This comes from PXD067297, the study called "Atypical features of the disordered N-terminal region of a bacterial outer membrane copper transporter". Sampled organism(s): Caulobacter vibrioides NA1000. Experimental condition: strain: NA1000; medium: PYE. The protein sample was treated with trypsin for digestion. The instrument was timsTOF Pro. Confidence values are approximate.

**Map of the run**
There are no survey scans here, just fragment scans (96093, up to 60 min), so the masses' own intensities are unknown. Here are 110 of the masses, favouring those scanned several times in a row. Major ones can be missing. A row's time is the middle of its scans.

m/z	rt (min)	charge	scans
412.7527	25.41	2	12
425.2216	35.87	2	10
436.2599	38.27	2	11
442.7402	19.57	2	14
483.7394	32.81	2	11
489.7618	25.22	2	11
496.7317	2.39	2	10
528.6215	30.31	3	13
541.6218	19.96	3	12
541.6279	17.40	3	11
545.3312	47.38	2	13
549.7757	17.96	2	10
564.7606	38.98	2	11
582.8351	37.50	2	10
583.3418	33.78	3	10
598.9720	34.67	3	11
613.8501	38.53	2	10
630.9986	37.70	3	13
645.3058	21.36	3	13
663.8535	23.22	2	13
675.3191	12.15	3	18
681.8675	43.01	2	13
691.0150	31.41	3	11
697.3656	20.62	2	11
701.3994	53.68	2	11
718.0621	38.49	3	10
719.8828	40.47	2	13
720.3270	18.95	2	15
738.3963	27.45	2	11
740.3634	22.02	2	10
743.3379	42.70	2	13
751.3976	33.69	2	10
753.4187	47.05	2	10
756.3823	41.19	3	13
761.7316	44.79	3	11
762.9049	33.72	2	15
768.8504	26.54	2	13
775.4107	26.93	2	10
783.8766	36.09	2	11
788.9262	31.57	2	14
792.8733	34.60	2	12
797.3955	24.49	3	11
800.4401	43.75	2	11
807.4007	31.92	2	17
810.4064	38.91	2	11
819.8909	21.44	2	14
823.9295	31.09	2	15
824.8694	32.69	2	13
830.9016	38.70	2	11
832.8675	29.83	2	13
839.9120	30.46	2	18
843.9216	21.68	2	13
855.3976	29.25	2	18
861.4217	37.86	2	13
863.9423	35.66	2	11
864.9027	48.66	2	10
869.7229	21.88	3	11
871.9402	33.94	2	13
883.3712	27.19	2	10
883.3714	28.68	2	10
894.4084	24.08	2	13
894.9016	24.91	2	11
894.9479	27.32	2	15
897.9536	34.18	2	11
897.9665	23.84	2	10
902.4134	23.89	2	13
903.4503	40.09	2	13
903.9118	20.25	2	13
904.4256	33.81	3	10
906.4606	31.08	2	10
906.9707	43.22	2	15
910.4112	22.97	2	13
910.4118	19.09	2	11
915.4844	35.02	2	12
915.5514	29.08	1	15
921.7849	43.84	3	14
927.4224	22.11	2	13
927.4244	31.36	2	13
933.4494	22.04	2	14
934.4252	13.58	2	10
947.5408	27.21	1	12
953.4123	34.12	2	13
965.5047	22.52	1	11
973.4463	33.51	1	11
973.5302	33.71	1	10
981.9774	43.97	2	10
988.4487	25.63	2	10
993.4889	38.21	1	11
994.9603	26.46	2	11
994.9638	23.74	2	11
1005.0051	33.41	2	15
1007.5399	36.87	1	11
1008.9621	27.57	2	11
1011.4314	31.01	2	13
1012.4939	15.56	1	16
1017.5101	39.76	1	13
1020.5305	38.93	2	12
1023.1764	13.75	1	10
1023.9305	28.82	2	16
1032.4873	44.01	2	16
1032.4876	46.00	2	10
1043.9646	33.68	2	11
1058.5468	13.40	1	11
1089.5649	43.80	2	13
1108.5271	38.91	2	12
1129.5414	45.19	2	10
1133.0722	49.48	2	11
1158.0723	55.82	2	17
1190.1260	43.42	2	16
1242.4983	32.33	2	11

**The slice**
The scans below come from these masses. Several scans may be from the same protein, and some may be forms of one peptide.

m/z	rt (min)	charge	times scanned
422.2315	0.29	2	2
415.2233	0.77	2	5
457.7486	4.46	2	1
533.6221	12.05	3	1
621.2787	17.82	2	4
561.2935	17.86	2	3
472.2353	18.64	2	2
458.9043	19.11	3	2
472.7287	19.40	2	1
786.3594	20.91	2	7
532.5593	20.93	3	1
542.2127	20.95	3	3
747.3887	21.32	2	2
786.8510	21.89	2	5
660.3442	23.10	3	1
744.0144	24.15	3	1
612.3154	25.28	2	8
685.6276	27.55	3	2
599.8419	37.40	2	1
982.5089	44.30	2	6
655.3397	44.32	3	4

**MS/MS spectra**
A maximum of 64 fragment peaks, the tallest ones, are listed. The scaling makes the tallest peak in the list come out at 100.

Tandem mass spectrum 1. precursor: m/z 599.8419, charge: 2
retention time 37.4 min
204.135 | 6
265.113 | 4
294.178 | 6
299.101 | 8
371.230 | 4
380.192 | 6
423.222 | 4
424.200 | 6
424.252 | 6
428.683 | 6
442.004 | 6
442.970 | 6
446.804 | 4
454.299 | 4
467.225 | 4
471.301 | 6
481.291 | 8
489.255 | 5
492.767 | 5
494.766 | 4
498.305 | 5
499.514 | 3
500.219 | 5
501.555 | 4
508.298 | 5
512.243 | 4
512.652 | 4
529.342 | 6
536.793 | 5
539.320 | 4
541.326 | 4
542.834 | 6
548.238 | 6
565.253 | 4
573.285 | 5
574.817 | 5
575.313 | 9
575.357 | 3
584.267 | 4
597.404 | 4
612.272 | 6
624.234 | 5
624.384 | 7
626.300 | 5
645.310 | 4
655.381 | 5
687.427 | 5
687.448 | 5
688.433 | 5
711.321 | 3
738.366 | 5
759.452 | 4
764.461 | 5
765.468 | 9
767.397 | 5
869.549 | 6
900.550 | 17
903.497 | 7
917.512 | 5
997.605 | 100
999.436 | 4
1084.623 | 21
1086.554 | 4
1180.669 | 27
Fragment matches:
- y10, 997.605
- y11, 1084.623
- y9, 900.550
- PGGVI internal, 424.252
- y6, 687.448
- INLI internal, 454.299
- b6, 512.243
Proposed peptides:
1. NSPGGVINLISK (25%)
2. NSPGGVINLLSK (25%)
Source protein: TonB-dependent receptor (CCNA_03248, A0A0H3CB68), if the peptide is right

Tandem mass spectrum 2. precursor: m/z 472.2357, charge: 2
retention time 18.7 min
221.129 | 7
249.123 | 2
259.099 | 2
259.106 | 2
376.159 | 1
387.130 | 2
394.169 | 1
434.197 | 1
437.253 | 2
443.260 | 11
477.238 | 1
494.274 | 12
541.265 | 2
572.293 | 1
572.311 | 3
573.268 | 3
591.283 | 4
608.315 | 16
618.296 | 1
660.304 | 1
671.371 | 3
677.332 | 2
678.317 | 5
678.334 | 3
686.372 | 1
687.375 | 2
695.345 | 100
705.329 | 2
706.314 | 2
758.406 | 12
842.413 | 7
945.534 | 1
Fragment matches:
- y6, 695.345
- y5, 608.315
- y4, 494.274
- y7, 842.413
- a2, 221.129
- y6-NH3, 678.317
- y5-NH3, 591.283
- y3, 437.253
- y6-H2O, 677.332
- b2, 249.123
- SNG internal, 259.106
- y4-NH3, 477.238
Proposed peptides:
1. TFSNGYVR (99%)
Source protein: a variant or close relative of TonB-dependent receptor (CCNA_03248, A0A0H3CB68)

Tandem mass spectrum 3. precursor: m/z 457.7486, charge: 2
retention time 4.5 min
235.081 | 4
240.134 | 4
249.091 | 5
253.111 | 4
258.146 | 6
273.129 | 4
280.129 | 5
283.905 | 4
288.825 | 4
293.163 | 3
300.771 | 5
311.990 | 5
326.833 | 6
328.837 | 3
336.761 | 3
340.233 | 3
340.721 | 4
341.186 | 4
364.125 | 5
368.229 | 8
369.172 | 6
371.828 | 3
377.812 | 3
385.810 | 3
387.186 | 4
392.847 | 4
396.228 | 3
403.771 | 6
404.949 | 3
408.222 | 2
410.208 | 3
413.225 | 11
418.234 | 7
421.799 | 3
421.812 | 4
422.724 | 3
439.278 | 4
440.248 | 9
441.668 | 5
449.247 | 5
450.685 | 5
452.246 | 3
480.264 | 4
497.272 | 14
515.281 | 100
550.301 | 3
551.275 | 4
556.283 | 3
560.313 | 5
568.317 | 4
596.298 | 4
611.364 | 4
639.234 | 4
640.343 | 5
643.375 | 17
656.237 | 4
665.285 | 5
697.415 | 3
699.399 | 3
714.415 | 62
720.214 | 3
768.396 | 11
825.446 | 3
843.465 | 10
Fragment matches:
- y5, 515.281
- y7, 714.415
- y6, 643.375
- b5, 497.272
- y8-H2O++, 413.225
- b8, 768.396
- y8, 843.465
- AKPA internal, 368.229
- y4, 418.234
- y5++, 258.146
- p-NH3++, 449.247
- b5-H2O++, 240.134
- b6-NH3, 551.275
- b6, 568.317
- y8-H2O, 825.446
- b6-H2O, 550.301
Proposed peptides:
1. AEAKPAAEK (99%)
Source protein: a variant or close relative of TonB-dependent receptor (CCNA_03248, A0A0H3CB68)

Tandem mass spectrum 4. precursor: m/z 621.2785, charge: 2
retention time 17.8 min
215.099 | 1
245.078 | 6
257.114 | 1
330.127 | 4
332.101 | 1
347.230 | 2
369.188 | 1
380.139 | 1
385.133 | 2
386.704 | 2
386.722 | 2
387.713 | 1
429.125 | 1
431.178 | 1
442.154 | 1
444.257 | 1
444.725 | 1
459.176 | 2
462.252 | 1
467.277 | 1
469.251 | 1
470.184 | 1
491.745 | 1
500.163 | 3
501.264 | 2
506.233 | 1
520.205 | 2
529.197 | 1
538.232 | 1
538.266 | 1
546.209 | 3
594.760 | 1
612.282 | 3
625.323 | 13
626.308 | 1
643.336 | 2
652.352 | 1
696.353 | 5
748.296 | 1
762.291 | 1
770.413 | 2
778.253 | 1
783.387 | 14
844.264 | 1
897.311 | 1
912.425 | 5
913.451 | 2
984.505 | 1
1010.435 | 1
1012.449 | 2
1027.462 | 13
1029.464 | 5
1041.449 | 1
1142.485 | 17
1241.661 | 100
Fragment matches:
- y10, 1142.485
- y7, 783.387
- y5, 625.323
- y9, 1027.462
- y8, 912.425
- y6, 696.353
- b3, 330.127
- p-H2O++, 612.282
- b5, 546.209
- y3, 347.230
- b4, 459.176
- y9-NH3, 1010.435
- b2, 215.099
- y4, 462.252
- b7-H2O, 762.291
- a4, 431.178
Proposed peptides:
1. VDDESAYDTVK (99%)
Source protein: a variant or close relative of TonB-dependent receptor (CCNA_03248, A0A0H3CB68)

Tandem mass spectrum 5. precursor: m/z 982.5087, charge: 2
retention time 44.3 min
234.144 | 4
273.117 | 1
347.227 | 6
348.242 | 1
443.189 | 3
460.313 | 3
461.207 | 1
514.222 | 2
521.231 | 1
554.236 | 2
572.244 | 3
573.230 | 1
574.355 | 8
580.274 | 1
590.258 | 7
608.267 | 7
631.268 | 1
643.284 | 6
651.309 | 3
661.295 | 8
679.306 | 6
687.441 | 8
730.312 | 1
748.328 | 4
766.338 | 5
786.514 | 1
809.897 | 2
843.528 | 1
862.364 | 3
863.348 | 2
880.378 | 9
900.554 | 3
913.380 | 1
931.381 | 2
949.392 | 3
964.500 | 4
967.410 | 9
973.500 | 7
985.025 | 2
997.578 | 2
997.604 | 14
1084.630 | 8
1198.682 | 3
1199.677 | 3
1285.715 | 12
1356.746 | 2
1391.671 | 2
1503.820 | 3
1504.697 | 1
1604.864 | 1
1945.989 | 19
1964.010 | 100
Fragment matches:
- p, 1964.010
- y10, 997.604
- y13, 1285.715
- b10, 880.378
- b11, 967.410
- b8-H2O, 661.295
- y5, 574.355
- y11, 1084.630
- y6, 687.441
- b7-H2O, 590.258
- p-H2O++, 973.500
- b7, 608.267
- b8, 679.306
- y3, 347.227
- b9, 766.338
- b9-H2O, 748.328
- y2, 234.144
- b10-H2O, 862.364
- b6-H2O, 443.189
- y9, 900.554
- y12 M+1, 1199.677
- b11-H2O, 949.392
- y12, 1198.682
- y15, 1503.820
- y4, 460.313
- a8, 651.309
- b10-NH3, 863.348
- y14, 1356.746
- a7, 580.274
- b6, 461.207
- b17, 1504.697
- b4, 273.117
- y7, 786.514
- y16, 1604.864
- y8, 843.528
Proposed peptides:
1. GGSASTFASNSPGGVINLISK (50%)
2. GGSASTFASNSPGGVINLLSK (50%)
Source protein: TonB-dependent receptor (CCNA_03248, A0A0H3CB68)

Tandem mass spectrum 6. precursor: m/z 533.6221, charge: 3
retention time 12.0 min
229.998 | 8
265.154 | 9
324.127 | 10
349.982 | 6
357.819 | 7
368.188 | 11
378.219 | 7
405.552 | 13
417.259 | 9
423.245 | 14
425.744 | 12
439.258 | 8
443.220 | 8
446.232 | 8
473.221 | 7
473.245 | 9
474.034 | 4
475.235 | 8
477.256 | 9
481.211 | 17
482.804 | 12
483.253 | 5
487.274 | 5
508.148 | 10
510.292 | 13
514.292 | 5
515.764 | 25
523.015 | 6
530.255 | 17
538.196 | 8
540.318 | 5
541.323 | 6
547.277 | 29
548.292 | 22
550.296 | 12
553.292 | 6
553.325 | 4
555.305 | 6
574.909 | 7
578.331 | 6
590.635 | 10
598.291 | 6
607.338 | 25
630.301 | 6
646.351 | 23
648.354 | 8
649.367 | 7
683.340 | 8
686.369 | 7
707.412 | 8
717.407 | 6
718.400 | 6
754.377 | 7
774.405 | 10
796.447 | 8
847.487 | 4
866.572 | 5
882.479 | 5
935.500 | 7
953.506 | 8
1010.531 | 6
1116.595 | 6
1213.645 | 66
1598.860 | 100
Fragment matches:
- y13, 1213.645
- y6, 547.277
- y13++, 607.338
- y7, 646.351
- y6-NH3, 530.255
- y9++, 423.245
- y12-NH3++, 550.296
- b4-H2O, 368.188
- b10++, 477.256
- b10, 953.506
- b10-H2O, 935.500
- b8, 754.377
- y12, 1116.595
- b5, 483.253
- b9, 882.479
Proposed peptides:
1. ADAKPAAEKAVQSAGGK (90%)
Source protein: TonB-dependent receptor (CCNA_03248, A0A0H3CB68)

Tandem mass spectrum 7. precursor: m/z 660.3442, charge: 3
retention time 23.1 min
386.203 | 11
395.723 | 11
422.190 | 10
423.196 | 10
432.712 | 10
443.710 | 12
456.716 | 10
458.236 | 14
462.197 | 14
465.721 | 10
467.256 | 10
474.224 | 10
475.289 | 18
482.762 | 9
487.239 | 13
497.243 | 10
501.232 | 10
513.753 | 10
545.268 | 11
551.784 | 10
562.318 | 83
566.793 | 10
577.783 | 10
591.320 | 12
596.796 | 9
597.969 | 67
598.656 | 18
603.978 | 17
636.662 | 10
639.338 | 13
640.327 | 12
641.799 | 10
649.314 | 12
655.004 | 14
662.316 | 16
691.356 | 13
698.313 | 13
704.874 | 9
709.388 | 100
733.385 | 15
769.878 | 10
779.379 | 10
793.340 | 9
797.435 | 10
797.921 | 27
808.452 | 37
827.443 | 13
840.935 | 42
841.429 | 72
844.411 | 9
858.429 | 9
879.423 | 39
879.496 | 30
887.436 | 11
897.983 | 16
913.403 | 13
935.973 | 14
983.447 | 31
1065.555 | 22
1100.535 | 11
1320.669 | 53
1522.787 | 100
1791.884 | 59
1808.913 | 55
Fragment matches:
- y16, 1522.787
- y7, 709.388
- y6, 562.318
- y18++ M+1, 841.429
- y19-NH3, 1791.884
- y19, 1808.913
- y18++, 840.935
- y8, 808.452
- y9, 879.496
- y11, 1065.555
- y5, 475.289
- y15++, 733.385
- b9, 827.443
- b12, 1100.535
- y8-H2O++, 395.723
- b4, 386.203
- b13-NH3++, 577.783
- y20+++, 636.662
- y14++, 704.874
Proposed peptides:
1. AVQSAGGK(cam)ASGEAVFSTGVAK (70%)
Source protein: TonB-dependent receptor (CCNA_03248, A0A0H3CB68), if the peptide is right

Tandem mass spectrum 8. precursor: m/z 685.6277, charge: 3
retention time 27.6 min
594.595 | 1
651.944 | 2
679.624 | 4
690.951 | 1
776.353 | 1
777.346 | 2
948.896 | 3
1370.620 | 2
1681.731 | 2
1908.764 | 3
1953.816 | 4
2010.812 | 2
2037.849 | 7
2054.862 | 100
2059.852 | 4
Fragment matches:
- p, 2054.862
- p-H2O+++, 679.624
- y19, 1953.816
- b19, 1908.764
- y18++, 948.896
- y19+++, 651.944
- y17+++, 594.595
Proposed peptides:
1. TGDTEGGAVQGTYGLNYGEK + a potassium ion in place of a proton (+37.956 Da) (site open) (35%)
Source protein: TonB-dependent receptor (CCNA_03248, A0A0H3CB68), if the peptide is right

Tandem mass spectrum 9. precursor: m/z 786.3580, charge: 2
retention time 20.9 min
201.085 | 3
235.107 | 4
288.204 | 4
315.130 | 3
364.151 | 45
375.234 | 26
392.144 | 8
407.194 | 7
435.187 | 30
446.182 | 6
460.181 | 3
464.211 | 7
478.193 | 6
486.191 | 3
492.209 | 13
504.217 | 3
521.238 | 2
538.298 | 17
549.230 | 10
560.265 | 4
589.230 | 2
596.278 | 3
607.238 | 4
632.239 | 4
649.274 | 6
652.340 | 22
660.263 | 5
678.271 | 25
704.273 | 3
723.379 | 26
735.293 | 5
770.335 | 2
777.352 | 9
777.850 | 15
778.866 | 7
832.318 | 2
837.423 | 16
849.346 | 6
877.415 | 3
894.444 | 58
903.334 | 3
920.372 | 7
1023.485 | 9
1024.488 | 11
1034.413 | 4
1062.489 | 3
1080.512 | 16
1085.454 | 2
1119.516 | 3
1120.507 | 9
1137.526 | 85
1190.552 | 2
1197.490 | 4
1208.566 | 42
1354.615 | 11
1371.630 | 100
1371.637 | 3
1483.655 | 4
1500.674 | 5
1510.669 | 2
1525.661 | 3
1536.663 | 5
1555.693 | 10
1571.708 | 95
Fragment matches:
- y13, 1371.630
- p, 1571.708
- y11, 1137.526
- y8, 894.444
- b3, 364.151
- y12, 1208.566
- b4, 435.187
- y6, 723.379
- y3, 375.234
- b7, 678.271
- y5, 652.340
- y4, 538.298
- y10, 1080.512
- y7, 837.423
- p-NH3++, 777.850
- b5, 492.209
- y9 M+1, 1024.488
- y13-NH3, 1354.615
- b6, 549.230
- y9, 1023.485
- p-H2O++, 777.352
- y11-NH3, 1120.507
- a5, 464.211
- b10, 920.372
- a4, 407.194
- b9, 849.346
- b8, 735.293
- b7-H2O, 660.263
- y14, 1500.674
- b11, 1034.413
- y2, 288.204
- b12, 1197.490
- y11-H2O++, 560.265
- YA internal, 235.107
- y14-NH3, 1483.655
- y10-H2O, 1062.489
- y8-NH3, 877.415
- y11-H2O, 1119.516
- AGGE internal, 315.130
- y12-NH3++, 596.278
- b2, 201.085
- y12-H2O, 1190.552
- b9-NH3, 832.318
- a6, 521.238
Proposed peptides:
1. AEYAGGEGNANYSIR (99%)
Source protein: TonB-dependent receptor (CCNA_03248, A0A0H3CB68)

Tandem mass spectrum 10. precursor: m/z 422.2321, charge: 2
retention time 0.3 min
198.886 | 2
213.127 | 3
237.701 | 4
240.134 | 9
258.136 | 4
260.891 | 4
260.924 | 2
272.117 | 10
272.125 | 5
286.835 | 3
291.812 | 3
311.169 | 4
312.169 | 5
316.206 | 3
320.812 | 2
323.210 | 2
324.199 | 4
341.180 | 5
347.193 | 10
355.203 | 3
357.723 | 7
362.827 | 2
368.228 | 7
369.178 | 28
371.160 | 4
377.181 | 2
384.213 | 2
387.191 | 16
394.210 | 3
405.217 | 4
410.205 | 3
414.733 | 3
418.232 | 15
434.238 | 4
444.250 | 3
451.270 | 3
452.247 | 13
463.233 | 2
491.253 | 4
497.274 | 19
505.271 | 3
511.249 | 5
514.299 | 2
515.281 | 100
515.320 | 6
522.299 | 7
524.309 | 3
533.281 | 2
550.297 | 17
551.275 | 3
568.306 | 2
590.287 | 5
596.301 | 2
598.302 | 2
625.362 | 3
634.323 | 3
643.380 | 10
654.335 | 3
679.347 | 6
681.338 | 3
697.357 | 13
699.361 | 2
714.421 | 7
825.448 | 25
Relative to scan 3, this peptide measures about 71.03 Da lighter. Shared peaks include that scan's y4, y5, y6 and y7. Moved by the same mass: scan 3's b6 to 497.274 (b5 here), b8 to 697.357 (b7 here).
Fragment matches:
- y5, 515.281
- PAAE internal, 369.178
- b5, 497.274
- b6-H2O, 550.297
- y4, 418.232
- b7, 697.357
- y3, 347.193
- y6, 643.380
- b5-H2O++, 240.134
- AKPA internal, 368.228
- y7, 714.421
- b7-H2O, 679.347
- AAE internal, 272.125
- b3-H2O, 311.169
- y6-H2O, 625.362
- b6-NH3, 551.275
- b6, 568.306
Proposed peptides:
1. EAKPAAEK (99%)
Source protein: a variant or close relative of TonB-dependent receptor (CCNA_03248, A0A0H3CB68)

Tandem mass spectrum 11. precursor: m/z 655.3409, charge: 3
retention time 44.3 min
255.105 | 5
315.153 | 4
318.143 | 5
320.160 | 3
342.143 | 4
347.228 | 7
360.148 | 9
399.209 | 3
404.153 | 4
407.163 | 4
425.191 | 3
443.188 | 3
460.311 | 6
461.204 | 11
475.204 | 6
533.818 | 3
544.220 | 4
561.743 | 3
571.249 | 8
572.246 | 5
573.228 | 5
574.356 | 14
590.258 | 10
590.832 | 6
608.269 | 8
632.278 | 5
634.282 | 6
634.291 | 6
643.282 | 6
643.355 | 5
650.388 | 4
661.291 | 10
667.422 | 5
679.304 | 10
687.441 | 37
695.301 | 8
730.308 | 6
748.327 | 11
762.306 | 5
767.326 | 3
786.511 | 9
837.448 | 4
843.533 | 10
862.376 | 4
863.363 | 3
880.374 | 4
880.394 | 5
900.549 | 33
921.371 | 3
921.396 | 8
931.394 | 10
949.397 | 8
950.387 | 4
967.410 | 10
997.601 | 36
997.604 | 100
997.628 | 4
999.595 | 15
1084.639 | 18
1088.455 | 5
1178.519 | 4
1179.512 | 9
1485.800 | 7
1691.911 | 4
Fragment matches:
- y10, 997.604
- y6, 687.441
- y9, 900.549
- y11, 1084.639
- y5, 574.356
- b9-H2O, 748.327
- b6, 461.204
- b8, 679.304
- b7-H2O, 590.258
- b8-H2O, 661.291
- y8, 843.533
- b11, 967.410
- y7, 786.511
- b5, 360.148
- b7, 608.269
- b11-H2O, 949.397
- y3, 347.228
- y15-H2O, 1485.800
- y4, 460.311
- y12-H2O++, 590.832
- b4-H2O, 255.105
- y13++, 643.355
- y17, 1691.911
- b10-H2O, 862.376
- y17-H2O++, 837.448
- b11-NH3, 950.387
- b14, 1178.519
- b10, 880.374
- b5-H2O, 342.143
- b10-NH3, 863.363
- y11-H2O++, 533.818
- b6-H2O, 443.188
- TFA internal, 320.160
Proposed peptides:
1. GGSASTFASNSPGGVINLISK (50%)
2. GGSASTFASNSPGGVINLLSK (50%)
Source protein: TonB-dependent receptor (CCNA_03248, A0A0H3CB68)

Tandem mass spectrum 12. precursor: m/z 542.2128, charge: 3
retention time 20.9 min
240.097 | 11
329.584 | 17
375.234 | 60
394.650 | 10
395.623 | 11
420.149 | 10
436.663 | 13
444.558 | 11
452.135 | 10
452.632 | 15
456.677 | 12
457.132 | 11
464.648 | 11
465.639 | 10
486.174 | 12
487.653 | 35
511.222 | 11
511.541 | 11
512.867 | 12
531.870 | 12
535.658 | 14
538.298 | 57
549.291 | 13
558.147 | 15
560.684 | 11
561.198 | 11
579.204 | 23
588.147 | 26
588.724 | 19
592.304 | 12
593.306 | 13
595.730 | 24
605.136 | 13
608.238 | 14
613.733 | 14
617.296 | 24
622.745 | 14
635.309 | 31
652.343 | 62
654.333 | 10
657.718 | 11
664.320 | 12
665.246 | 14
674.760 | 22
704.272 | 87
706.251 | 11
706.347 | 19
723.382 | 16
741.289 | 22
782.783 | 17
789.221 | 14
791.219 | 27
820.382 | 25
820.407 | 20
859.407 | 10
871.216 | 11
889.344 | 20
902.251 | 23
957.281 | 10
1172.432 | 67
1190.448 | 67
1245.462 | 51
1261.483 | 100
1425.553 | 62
Fragment matches:
- y12, 1261.483
- y13-NH3++, 704.272
- y11-H2O, 1172.432
- y11, 1190.448
- y5, 652.343
- y3, 375.234
- y4, 538.298
- y5-NH3, 635.309
- y11++, 595.730
- b9, 902.251
- y7-NH3, 820.407
- y6-NH3, 706.347
- y6, 723.382
Proposed peptides:
1. AEYAGGEGNANYSIR with an iron(III) ion in place of three protons (+52.911 Da) (unlocalised) (40%)
Source protein: TonB-dependent receptor (CCNA_03248, A0A0H3CB68), if the peptide is right

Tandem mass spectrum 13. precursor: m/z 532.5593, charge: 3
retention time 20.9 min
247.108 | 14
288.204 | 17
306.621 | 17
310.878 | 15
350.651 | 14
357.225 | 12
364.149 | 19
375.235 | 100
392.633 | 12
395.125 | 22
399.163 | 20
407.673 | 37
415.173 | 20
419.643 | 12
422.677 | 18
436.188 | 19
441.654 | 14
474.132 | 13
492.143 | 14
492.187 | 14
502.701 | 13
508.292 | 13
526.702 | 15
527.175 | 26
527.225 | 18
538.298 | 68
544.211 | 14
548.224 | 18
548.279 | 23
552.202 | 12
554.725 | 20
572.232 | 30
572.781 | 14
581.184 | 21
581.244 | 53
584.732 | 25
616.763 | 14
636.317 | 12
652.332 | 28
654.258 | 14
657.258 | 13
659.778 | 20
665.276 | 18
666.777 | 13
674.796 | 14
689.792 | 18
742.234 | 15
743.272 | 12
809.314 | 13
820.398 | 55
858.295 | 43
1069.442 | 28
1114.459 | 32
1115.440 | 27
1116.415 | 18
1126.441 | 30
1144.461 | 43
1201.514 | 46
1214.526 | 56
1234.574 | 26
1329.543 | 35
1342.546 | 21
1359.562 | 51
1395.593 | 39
Against scan 9, the neutral mass is about 23.95 Da heavier. Recurring here: that scan's b3, y2, y3, y4 and y5. Moved by the same mass: that scan's y13 to 1395.593.
Fragment matches:
- y3, 375.235
- y4, 538.298
- y12-H2O, 1214.526
- y7-NH3, 820.398
- y11++, 581.244
- y11-NH3, 1144.461
- y13, 1395.593
- y11-H2O++, 572.232
- y5, 652.332
- b3, 364.149
- y13-NH3++, 689.792
- y2, 288.204
- y12++, 616.763
- y3-H2O, 357.225
Proposed peptides:
1. AEYAGGEGNANYSIR with an aluminium ion in place of three protons (+23.958 Da); the site is not settled (90%)
Source protein: TonB-dependent receptor (CCNA_03248, A0A0H3CB68)

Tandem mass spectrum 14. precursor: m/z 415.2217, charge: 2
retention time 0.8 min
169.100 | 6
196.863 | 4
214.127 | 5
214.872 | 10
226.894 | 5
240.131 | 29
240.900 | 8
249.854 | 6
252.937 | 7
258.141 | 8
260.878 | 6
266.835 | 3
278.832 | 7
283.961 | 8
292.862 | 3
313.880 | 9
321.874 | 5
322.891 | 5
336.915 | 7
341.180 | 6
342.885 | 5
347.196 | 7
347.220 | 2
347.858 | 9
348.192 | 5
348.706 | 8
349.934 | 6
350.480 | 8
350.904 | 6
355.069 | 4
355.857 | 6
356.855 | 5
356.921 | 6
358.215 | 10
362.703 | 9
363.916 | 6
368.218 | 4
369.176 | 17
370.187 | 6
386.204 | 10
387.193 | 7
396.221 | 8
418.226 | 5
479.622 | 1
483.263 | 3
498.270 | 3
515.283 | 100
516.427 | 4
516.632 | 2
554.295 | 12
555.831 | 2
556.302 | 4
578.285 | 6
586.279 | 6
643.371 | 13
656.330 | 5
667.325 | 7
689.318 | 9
Fragment matches:
- y5, 515.283
- PAAE internal, 369.176
- y6, 643.371
- b6, 554.295
- y7-H2O++, 348.706
- y5++, 258.141
- y3, 347.196
- y4, 418.226
- b5, 483.263
Proposed peptides:
1. DAKPAAEK (95%)
Source protein: TonB-dependent receptor (CCNA_03248, A0A0H3CB68)

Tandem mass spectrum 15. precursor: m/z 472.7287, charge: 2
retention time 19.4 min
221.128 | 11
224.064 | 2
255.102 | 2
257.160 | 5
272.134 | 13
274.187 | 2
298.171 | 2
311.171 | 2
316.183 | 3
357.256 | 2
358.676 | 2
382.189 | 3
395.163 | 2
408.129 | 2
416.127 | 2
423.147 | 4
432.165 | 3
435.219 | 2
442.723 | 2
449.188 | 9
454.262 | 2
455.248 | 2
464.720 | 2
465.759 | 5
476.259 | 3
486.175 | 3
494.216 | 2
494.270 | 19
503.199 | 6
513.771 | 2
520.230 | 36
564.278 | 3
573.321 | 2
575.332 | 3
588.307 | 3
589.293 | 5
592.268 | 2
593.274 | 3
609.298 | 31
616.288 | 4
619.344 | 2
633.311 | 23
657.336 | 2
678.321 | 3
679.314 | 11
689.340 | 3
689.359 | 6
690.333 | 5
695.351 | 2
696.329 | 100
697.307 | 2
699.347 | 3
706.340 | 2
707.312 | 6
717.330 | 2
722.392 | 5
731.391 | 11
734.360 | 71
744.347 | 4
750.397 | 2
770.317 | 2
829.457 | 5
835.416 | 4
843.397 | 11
Against scan 2, this peptide measures about 0.99 Da heavier. Recurring here: scan 2's y4. Moved by the same mass: that scan's y5 to 609.298, y6 to 696.329, y7 to 843.397.
Fragment matches:
- y6, 696.329
- y5, 609.298
- y4, 494.270
- a2, 221.128
- y7, 843.397
- y2-NH3, 257.160
- SN(deam)GY internal, 423.147
- y4-H2O, 476.259
- y6-H2O, 678.321
- y2, 274.187
- y5-NH3, 592.268
Proposed peptides:
1. TFSN(deam)GYVR (99%)
Source protein: a variant or close relative of TonB-dependent receptor (CCNA_03248, A0A0H3CB68)

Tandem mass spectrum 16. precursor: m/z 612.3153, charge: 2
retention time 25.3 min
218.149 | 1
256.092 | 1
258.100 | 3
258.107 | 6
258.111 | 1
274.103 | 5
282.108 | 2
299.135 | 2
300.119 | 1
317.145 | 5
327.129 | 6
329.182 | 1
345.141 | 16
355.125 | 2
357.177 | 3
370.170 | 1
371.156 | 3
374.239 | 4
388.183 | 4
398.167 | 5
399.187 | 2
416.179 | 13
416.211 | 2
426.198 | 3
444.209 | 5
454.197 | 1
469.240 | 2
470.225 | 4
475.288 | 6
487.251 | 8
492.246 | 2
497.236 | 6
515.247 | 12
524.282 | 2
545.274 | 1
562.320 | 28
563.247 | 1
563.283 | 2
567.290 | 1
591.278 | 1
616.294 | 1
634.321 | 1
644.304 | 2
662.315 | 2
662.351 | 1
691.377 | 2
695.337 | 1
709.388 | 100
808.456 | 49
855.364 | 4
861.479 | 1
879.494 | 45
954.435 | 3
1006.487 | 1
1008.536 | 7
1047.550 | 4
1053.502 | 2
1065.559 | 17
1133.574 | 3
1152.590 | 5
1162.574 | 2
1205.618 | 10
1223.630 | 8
Fragment matches:
- y7, 709.388
- y8, 808.456
- y9, 879.494
- y6, 562.320
- y11, 1065.559
- b4, 345.141
- b5, 416.179
- b6, 515.247
- p, 1223.630
- a6, 487.251
- y10, 1008.536
- b4-H2O, 327.129
- y5, 475.288
- b6-H2O, 497.236
- GEA internal, 258.107
- b5-H2O, 398.167
- a4, 317.145
- SGE internal, 274.103
- y12, 1152.590
- y4, 374.239
- a5, 388.183
- y11-H2O, 1047.550
- GEAV internal, 357.177
- y11-H2O++, 524.282
- b7, 662.315
- y7-H2O, 691.377
- b7-H2O, 644.304
- TGVA internal, 329.182
- y9-H2O, 861.479
- a7, 634.321
- y2, 218.149
- b11, 1006.487
- SGE-H2O internal, 256.092
Proposed peptides:
1. ASGEAVFSTGVAK (99%)
Source protein: TonB-dependent receptor (CCNA_03248, A0A0H3CB68)
Another precursor seems to contribute: VAVVC(cam)GYGDVGK/2 at m/z 612.31, with y7 695.337, y8 855.364, y9 954.435, y10 1053.502

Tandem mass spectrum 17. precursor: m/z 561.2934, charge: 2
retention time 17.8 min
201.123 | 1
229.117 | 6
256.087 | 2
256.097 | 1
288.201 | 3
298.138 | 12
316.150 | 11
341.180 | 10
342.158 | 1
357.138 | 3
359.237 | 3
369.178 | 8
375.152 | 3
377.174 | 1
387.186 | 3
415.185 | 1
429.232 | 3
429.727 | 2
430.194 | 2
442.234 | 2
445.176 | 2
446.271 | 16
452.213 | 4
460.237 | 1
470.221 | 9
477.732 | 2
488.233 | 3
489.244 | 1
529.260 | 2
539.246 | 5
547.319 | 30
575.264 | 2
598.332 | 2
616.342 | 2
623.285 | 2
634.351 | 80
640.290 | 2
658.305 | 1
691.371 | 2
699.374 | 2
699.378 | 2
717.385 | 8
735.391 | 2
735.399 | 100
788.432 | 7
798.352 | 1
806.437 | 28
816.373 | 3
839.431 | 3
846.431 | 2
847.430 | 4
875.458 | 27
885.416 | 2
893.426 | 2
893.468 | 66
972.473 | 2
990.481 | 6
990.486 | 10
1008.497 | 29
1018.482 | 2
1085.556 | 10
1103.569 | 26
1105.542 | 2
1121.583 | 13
Fragment matches:
- y7, 735.399
- y6, 634.351
- y9, 893.468
- y5, 547.319
- y10, 1008.497
- y8, 806.437
- y9-H2O, 875.458
- y4, 446.271
- p, 1121.583
- b3-H2O, 298.138
- b3, 316.150
- y10-H2O, 990.486
- b5-H2O, 470.221
- b4-H2O, 369.178
- y7-H2O, 717.385
- y8-H2O, 788.432
- b2, 229.117
- b4, 387.186
- DSAT internal, 375.152
- y3, 359.237
- b9-H2O, 816.373
- b5, 488.233
- y2, 288.201
- y6-H2O, 616.342
- b6, 575.264
- b7-H2O, 658.305
- a5, 460.237
- a2, 201.123
Proposed peptides:
1. LDSATSTSALR (99%)
Source protein: TonB-dependent receptor (CCNA_03248, A0A0H3CB68)

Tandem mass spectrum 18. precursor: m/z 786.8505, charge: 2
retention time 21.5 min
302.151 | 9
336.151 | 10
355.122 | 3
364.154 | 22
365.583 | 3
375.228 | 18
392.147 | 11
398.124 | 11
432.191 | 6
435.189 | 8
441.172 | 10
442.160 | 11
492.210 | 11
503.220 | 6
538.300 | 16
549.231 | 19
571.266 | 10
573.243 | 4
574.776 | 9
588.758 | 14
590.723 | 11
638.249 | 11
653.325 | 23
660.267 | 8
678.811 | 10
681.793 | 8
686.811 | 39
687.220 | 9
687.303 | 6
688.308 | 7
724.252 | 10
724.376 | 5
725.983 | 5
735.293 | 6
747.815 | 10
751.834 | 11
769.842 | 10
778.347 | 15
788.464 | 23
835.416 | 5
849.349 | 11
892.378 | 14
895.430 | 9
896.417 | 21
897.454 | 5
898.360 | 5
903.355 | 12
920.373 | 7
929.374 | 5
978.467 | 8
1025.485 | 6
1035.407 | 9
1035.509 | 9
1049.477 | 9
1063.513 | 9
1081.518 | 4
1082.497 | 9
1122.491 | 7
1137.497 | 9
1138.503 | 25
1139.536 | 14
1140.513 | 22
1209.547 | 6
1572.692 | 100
Relative to scan 9, this peptide measures about 0.99 Da heavier. Recurring here: that scan's b4, b5, b6, b8, b9, b10, y3 and y4. Shifted by that mass: scan 9's b11 to 1035.407, y5 to 653.325, y6 to 724.376, y8 to 895.430, y11 to 1138.503.
Fragment matches:
- p, 1572.692
- y13++, 686.811
- y11, 1138.503
- y5, 653.325
- b3, 364.154
- b6, 549.231
- y3, 375.228
- y4, 538.300
- p-NH3++, 778.347
- a10, 892.378
- b10-NH3, 903.355
- b5, 492.210
- b9, 849.349
- a3, 336.151
- b11, 1035.407
- y8, 895.430
- b7-H2O, 660.267
- b4, 435.189
- b10, 920.373
- b8, 735.293
- y12, 1209.547
- y6, 724.376
Proposed peptides:
1. AEYAGGEGNAN(deam)YSIR (99%)
Source protein: TonB-dependent receptor (CCNA_03248, A0A0H3CB68)

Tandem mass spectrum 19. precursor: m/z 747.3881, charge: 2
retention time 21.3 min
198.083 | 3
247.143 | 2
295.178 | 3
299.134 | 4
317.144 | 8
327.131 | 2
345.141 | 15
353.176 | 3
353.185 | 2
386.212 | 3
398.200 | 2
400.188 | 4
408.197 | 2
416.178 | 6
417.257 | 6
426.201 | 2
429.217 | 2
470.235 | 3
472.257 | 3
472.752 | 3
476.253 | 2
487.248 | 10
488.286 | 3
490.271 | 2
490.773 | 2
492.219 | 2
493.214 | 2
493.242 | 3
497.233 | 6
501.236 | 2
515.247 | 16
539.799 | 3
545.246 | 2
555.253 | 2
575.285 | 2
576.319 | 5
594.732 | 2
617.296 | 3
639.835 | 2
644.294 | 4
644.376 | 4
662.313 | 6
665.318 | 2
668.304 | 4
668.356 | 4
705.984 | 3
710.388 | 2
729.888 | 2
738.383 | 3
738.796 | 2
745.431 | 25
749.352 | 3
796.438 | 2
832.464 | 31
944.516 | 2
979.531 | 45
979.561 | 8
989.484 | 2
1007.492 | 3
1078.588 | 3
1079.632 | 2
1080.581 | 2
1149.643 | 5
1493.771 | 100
Compared with scan 16, the neutral mass is about 270.15 Da heavier. Recurring here: scan 16's b4, b5, b6 and b7. Shifted by that mass: scan 16's y2 to 488.286 (y4 here), y4 to 644.376 (y6 here), y5 to 745.431 (y7 here), y6 to 832.464 (y8 here), y7 to 979.531 (y9 here).
Fragment matches:
- p, 1493.771
- y9, 979.531
- y8, 832.464
- y7, 745.431
- b6, 515.247
- b4, 345.141
- a6, 487.248
- a4, 317.144
- y3, 417.257
- b5, 416.178
- b6-H2O, 497.233
- b7, 662.313
- y11, 1149.643
- y6, 644.376
- y13++, 668.356
- b7-H2O, 644.294
- y4, 488.286
- y10++, 539.799
- y10, 1078.588
- b8, 749.352
- p-H2O++, 738.383
- y12++, 639.835
- VF internal, 247.143
- b4-H2O, 327.131
- y9++, 490.271
Proposed peptides:
1. ASGEAVFSTGVAK(cam)GR (70%)
Source protein: TonB-dependent receptor (CCNA_03248, A0A0H3CB68), if the peptide is right

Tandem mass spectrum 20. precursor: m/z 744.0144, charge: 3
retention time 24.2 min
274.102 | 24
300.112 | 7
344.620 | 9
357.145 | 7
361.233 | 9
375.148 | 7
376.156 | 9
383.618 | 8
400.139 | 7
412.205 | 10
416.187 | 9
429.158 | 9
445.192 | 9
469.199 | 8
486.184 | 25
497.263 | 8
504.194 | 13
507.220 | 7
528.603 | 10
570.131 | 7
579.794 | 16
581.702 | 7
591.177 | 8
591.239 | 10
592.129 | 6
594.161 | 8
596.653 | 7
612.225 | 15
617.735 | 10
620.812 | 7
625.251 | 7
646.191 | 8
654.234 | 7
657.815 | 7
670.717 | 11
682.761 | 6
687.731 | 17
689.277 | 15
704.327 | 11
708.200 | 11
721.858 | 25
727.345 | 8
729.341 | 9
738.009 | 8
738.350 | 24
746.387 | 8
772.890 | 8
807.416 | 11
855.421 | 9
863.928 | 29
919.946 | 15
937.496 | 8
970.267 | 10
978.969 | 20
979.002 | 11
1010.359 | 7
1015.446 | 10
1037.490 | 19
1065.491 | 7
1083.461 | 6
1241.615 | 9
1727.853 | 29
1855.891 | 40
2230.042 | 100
Fragment matches:
- p, 2230.042
- y17, 1855.891
- y16++, 863.928
- y12++, 721.858
- b5-H2O, 486.184
- p-NH3+++, 738.350
- b3, 274.102
- y18++, 978.969
- y17-NH3++, 919.946
- b8, 689.277
- b5, 504.194
- y6++, 412.205
- y16-NH3++, 855.421
- y8++, 497.263
- p-H2O+++, 738.009
- b4, 375.148
- b4-H2O, 357.145
- y11++, 657.815
- y10-NH3++, 620.812
Proposed peptides:
1. TGDTEGGAVQGTYGLNYGEK(cam)R (35%)
Source protein: TonB-dependent receptor (CCNA_03248, A0A0H3CB68), if the peptide is right

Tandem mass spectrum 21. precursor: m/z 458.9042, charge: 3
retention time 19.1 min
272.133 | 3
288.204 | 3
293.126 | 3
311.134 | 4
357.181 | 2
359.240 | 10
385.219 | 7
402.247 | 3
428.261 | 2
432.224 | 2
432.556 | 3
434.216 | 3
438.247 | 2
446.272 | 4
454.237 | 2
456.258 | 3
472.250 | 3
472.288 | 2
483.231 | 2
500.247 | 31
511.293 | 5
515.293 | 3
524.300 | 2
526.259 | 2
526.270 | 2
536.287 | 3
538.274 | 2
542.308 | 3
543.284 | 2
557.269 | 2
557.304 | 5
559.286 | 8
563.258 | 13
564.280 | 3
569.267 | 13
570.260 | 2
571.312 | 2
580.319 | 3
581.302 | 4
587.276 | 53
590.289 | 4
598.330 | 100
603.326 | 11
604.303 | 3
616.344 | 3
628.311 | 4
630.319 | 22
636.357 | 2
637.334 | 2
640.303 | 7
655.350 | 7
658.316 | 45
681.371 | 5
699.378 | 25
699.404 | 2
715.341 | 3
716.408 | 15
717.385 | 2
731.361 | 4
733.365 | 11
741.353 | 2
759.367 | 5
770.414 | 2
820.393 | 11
Compared with scan 17, the neutral mass is about 253.12 Da heavier. Shared peaks include that scan's y2, y3 and y4.
Fragment matches:
- y6-H2O, 598.330
- b5, 587.276
- b6, 658.316
- b4, 500.247
- y7-H2O, 699.378
- a6, 630.319
- b5-H2O, 569.267
- y3, 359.240
- a5, 559.286
- b3, 385.219
- b6-H2O, 640.303
- b7, 759.367
- y5-H2O, 511.293
- y4, 446.272
- a4, 472.250
- b2, 272.133
- y2, 288.204
- y6, 616.344
- y7, 717.385
- y4-H2O, 428.261
- b5-NH3, 570.260
- y8-H2O, 770.414
- b7-H2O, 741.353
- y11-H2O++, 543.284
Proposed peptides:
1. DRLDSATST(-h2o)SALR (60%)
2. DRLDSATS(-h2o)TSALR (15%)
3. DRLDSATSTS(-h2o)ALR (10%)
Source protein: TonB-dependent receptor (CCNA_03248, A0A0H3CB68)

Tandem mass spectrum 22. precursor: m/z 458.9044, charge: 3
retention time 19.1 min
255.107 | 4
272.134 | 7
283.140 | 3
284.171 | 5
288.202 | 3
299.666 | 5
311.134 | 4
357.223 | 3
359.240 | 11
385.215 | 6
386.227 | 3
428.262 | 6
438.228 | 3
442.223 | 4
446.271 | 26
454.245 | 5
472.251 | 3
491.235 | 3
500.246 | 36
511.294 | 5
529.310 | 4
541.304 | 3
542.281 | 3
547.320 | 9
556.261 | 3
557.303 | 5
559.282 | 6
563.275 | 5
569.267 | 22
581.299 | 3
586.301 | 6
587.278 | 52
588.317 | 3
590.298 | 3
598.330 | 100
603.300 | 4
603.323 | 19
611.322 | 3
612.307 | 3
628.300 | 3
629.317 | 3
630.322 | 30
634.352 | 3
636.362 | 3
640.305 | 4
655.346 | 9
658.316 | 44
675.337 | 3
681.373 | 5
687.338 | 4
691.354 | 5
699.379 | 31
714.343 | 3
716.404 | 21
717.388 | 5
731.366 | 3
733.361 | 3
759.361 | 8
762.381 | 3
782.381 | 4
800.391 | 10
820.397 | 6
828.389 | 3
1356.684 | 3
Relative to scan 17, this peptide measures about 253.12 Da heavier. Recurring here: that scan's y2, y3, y4 and y5. Shifted by that mass: that scan's b6 to 828.389 (b8 here).
Fragment matches:
- y6-H2O, 598.330
- b5, 587.278
- b6, 658.316
- b4, 500.246
- y7-H2O, 699.379
- a6, 630.322
- y4, 446.271
- b5-H2O, 569.267
- y3, 359.240
- a8, 800.391
- y5, 547.320
- b7, 759.361
- b2, 272.134
- a5, 559.282
- y4-H2O, 428.262
- b3, 385.215
- y6-H2O++, 299.666
- y7, 717.388
- y5-H2O, 529.310
- b2-NH3, 255.107
- b6-H2O, 640.305
- a3, 357.223
- b8, 828.389
- a4, 472.251
- y2, 288.202
- a7, 731.366
- y9++, 438.228
Proposed peptides:
1. DRLDSATS(-h2o)TSALR (55%)
2. DRLDSATST(-h2o)SALR (25%)
3. DRLDSAT(-h2o)STSALR (10%)
Source protein: TonB-dependent receptor (CCNA_03248, A0A0H3CB68)

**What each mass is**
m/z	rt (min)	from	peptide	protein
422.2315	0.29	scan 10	EAKPAAEK	a variant or close relative of TonB-dependent receptor (A0A0H3CB68)
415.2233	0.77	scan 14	DAKPAAEK	TonB-dependent receptor (A0A0H3CB68)
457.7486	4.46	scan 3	AEAKPAAEK	a variant or close relative of TonB-dependent receptor (A0A0H3CB68)
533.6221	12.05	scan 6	ADAKPAAEKAVQSAGGK	TonB-dependent receptor (A0A0H3CB68)
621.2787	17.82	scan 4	VDDESAYDTVK	a variant or close relative of TonB-dependent receptor (A0A0H3CB68)
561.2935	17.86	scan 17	LDSATSTSALR	TonB-dependent receptor (A0A0H3CB68)
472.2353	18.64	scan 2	TFSNGYVR	a variant or close relative of TonB-dependent receptor (A0A0H3CB68)
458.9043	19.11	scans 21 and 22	DRLDSATST(-h2o)SALR (site uncertain)	TonB-dependent receptor (A0A0H3CB68)
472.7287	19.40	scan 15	TFSN(deam)GYVR	a variant or close relative of TonB-dependent receptor (A0A0H3CB68)
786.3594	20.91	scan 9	AEYAGGEGNANYSIR	TonB-dependent receptor (A0A0H3CB68)
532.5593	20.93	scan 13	AEYAGGEGNANYSIR, carrying an aluminium ion in place of three protons (+23.958 Da) at an undetermined site	TonB-dependent receptor (A0A0H3CB68)
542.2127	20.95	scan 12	AEYAGGEGNANYSIR plus an iron(III) ion in place of three protons (+52.911 Da), site not determined (only a guess)	TonB-dependent receptor (A0A0H3CB68), if the peptide is right
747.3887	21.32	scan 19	ASGEAVFSTGVAK(cam)GR (uncertain)	TonB-dependent receptor (A0A0H3CB68), if the peptide is right
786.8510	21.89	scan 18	AEYAGGEGNAN(deam)YSIR	TonB-dependent receptor (A0A0H3CB68)
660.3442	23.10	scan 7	AVQSAGGK(cam)ASGEAVFSTGVAK (uncertain)	TonB-dependent receptor (A0A0H3CB68), if the peptide is right
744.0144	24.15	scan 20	TGDTEGGAVQGTYGLNYGEK(cam)R (only a guess)	TonB-dependent receptor (A0A0H3CB68), if the peptide is right
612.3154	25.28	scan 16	ASGEAVFSTGVAK	TonB-dependent receptor (A0A0H3CB68)
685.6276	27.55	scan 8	TGDTEGGAVQGTYGLNYGEK with a potassium ion in place of a proton (+37.956 Da) (unlocalised) (only a guess)	TonB-dependent receptor (A0A0H3CB68), if the peptide is right
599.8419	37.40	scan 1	NSPGGVINLISK (only a guess)	TonB-dependent receptor (A0A0H3CB68), if the peptide is right
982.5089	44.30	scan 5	GGSASTFASNSPGGVINLISK (I or L uncertain)	TonB-dependent receptor (A0A0H3CB68)
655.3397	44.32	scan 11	GGSASTFASNSPGGVINLISK (I or L uncertain)	TonB-dependent receptor (A0A0H3CB68)

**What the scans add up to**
- Scans 2, 3, 4, 5, 6, 9, 10, 11, 13, 14, 15, 16, 17, 18, 21 and 22: 11 peptides of TonB-dependent receptor (CCNA_03248, A0A0H3CB68) or of its close relatives. Scans 1, 7, 8, 12, 19 and 20 may belong here too.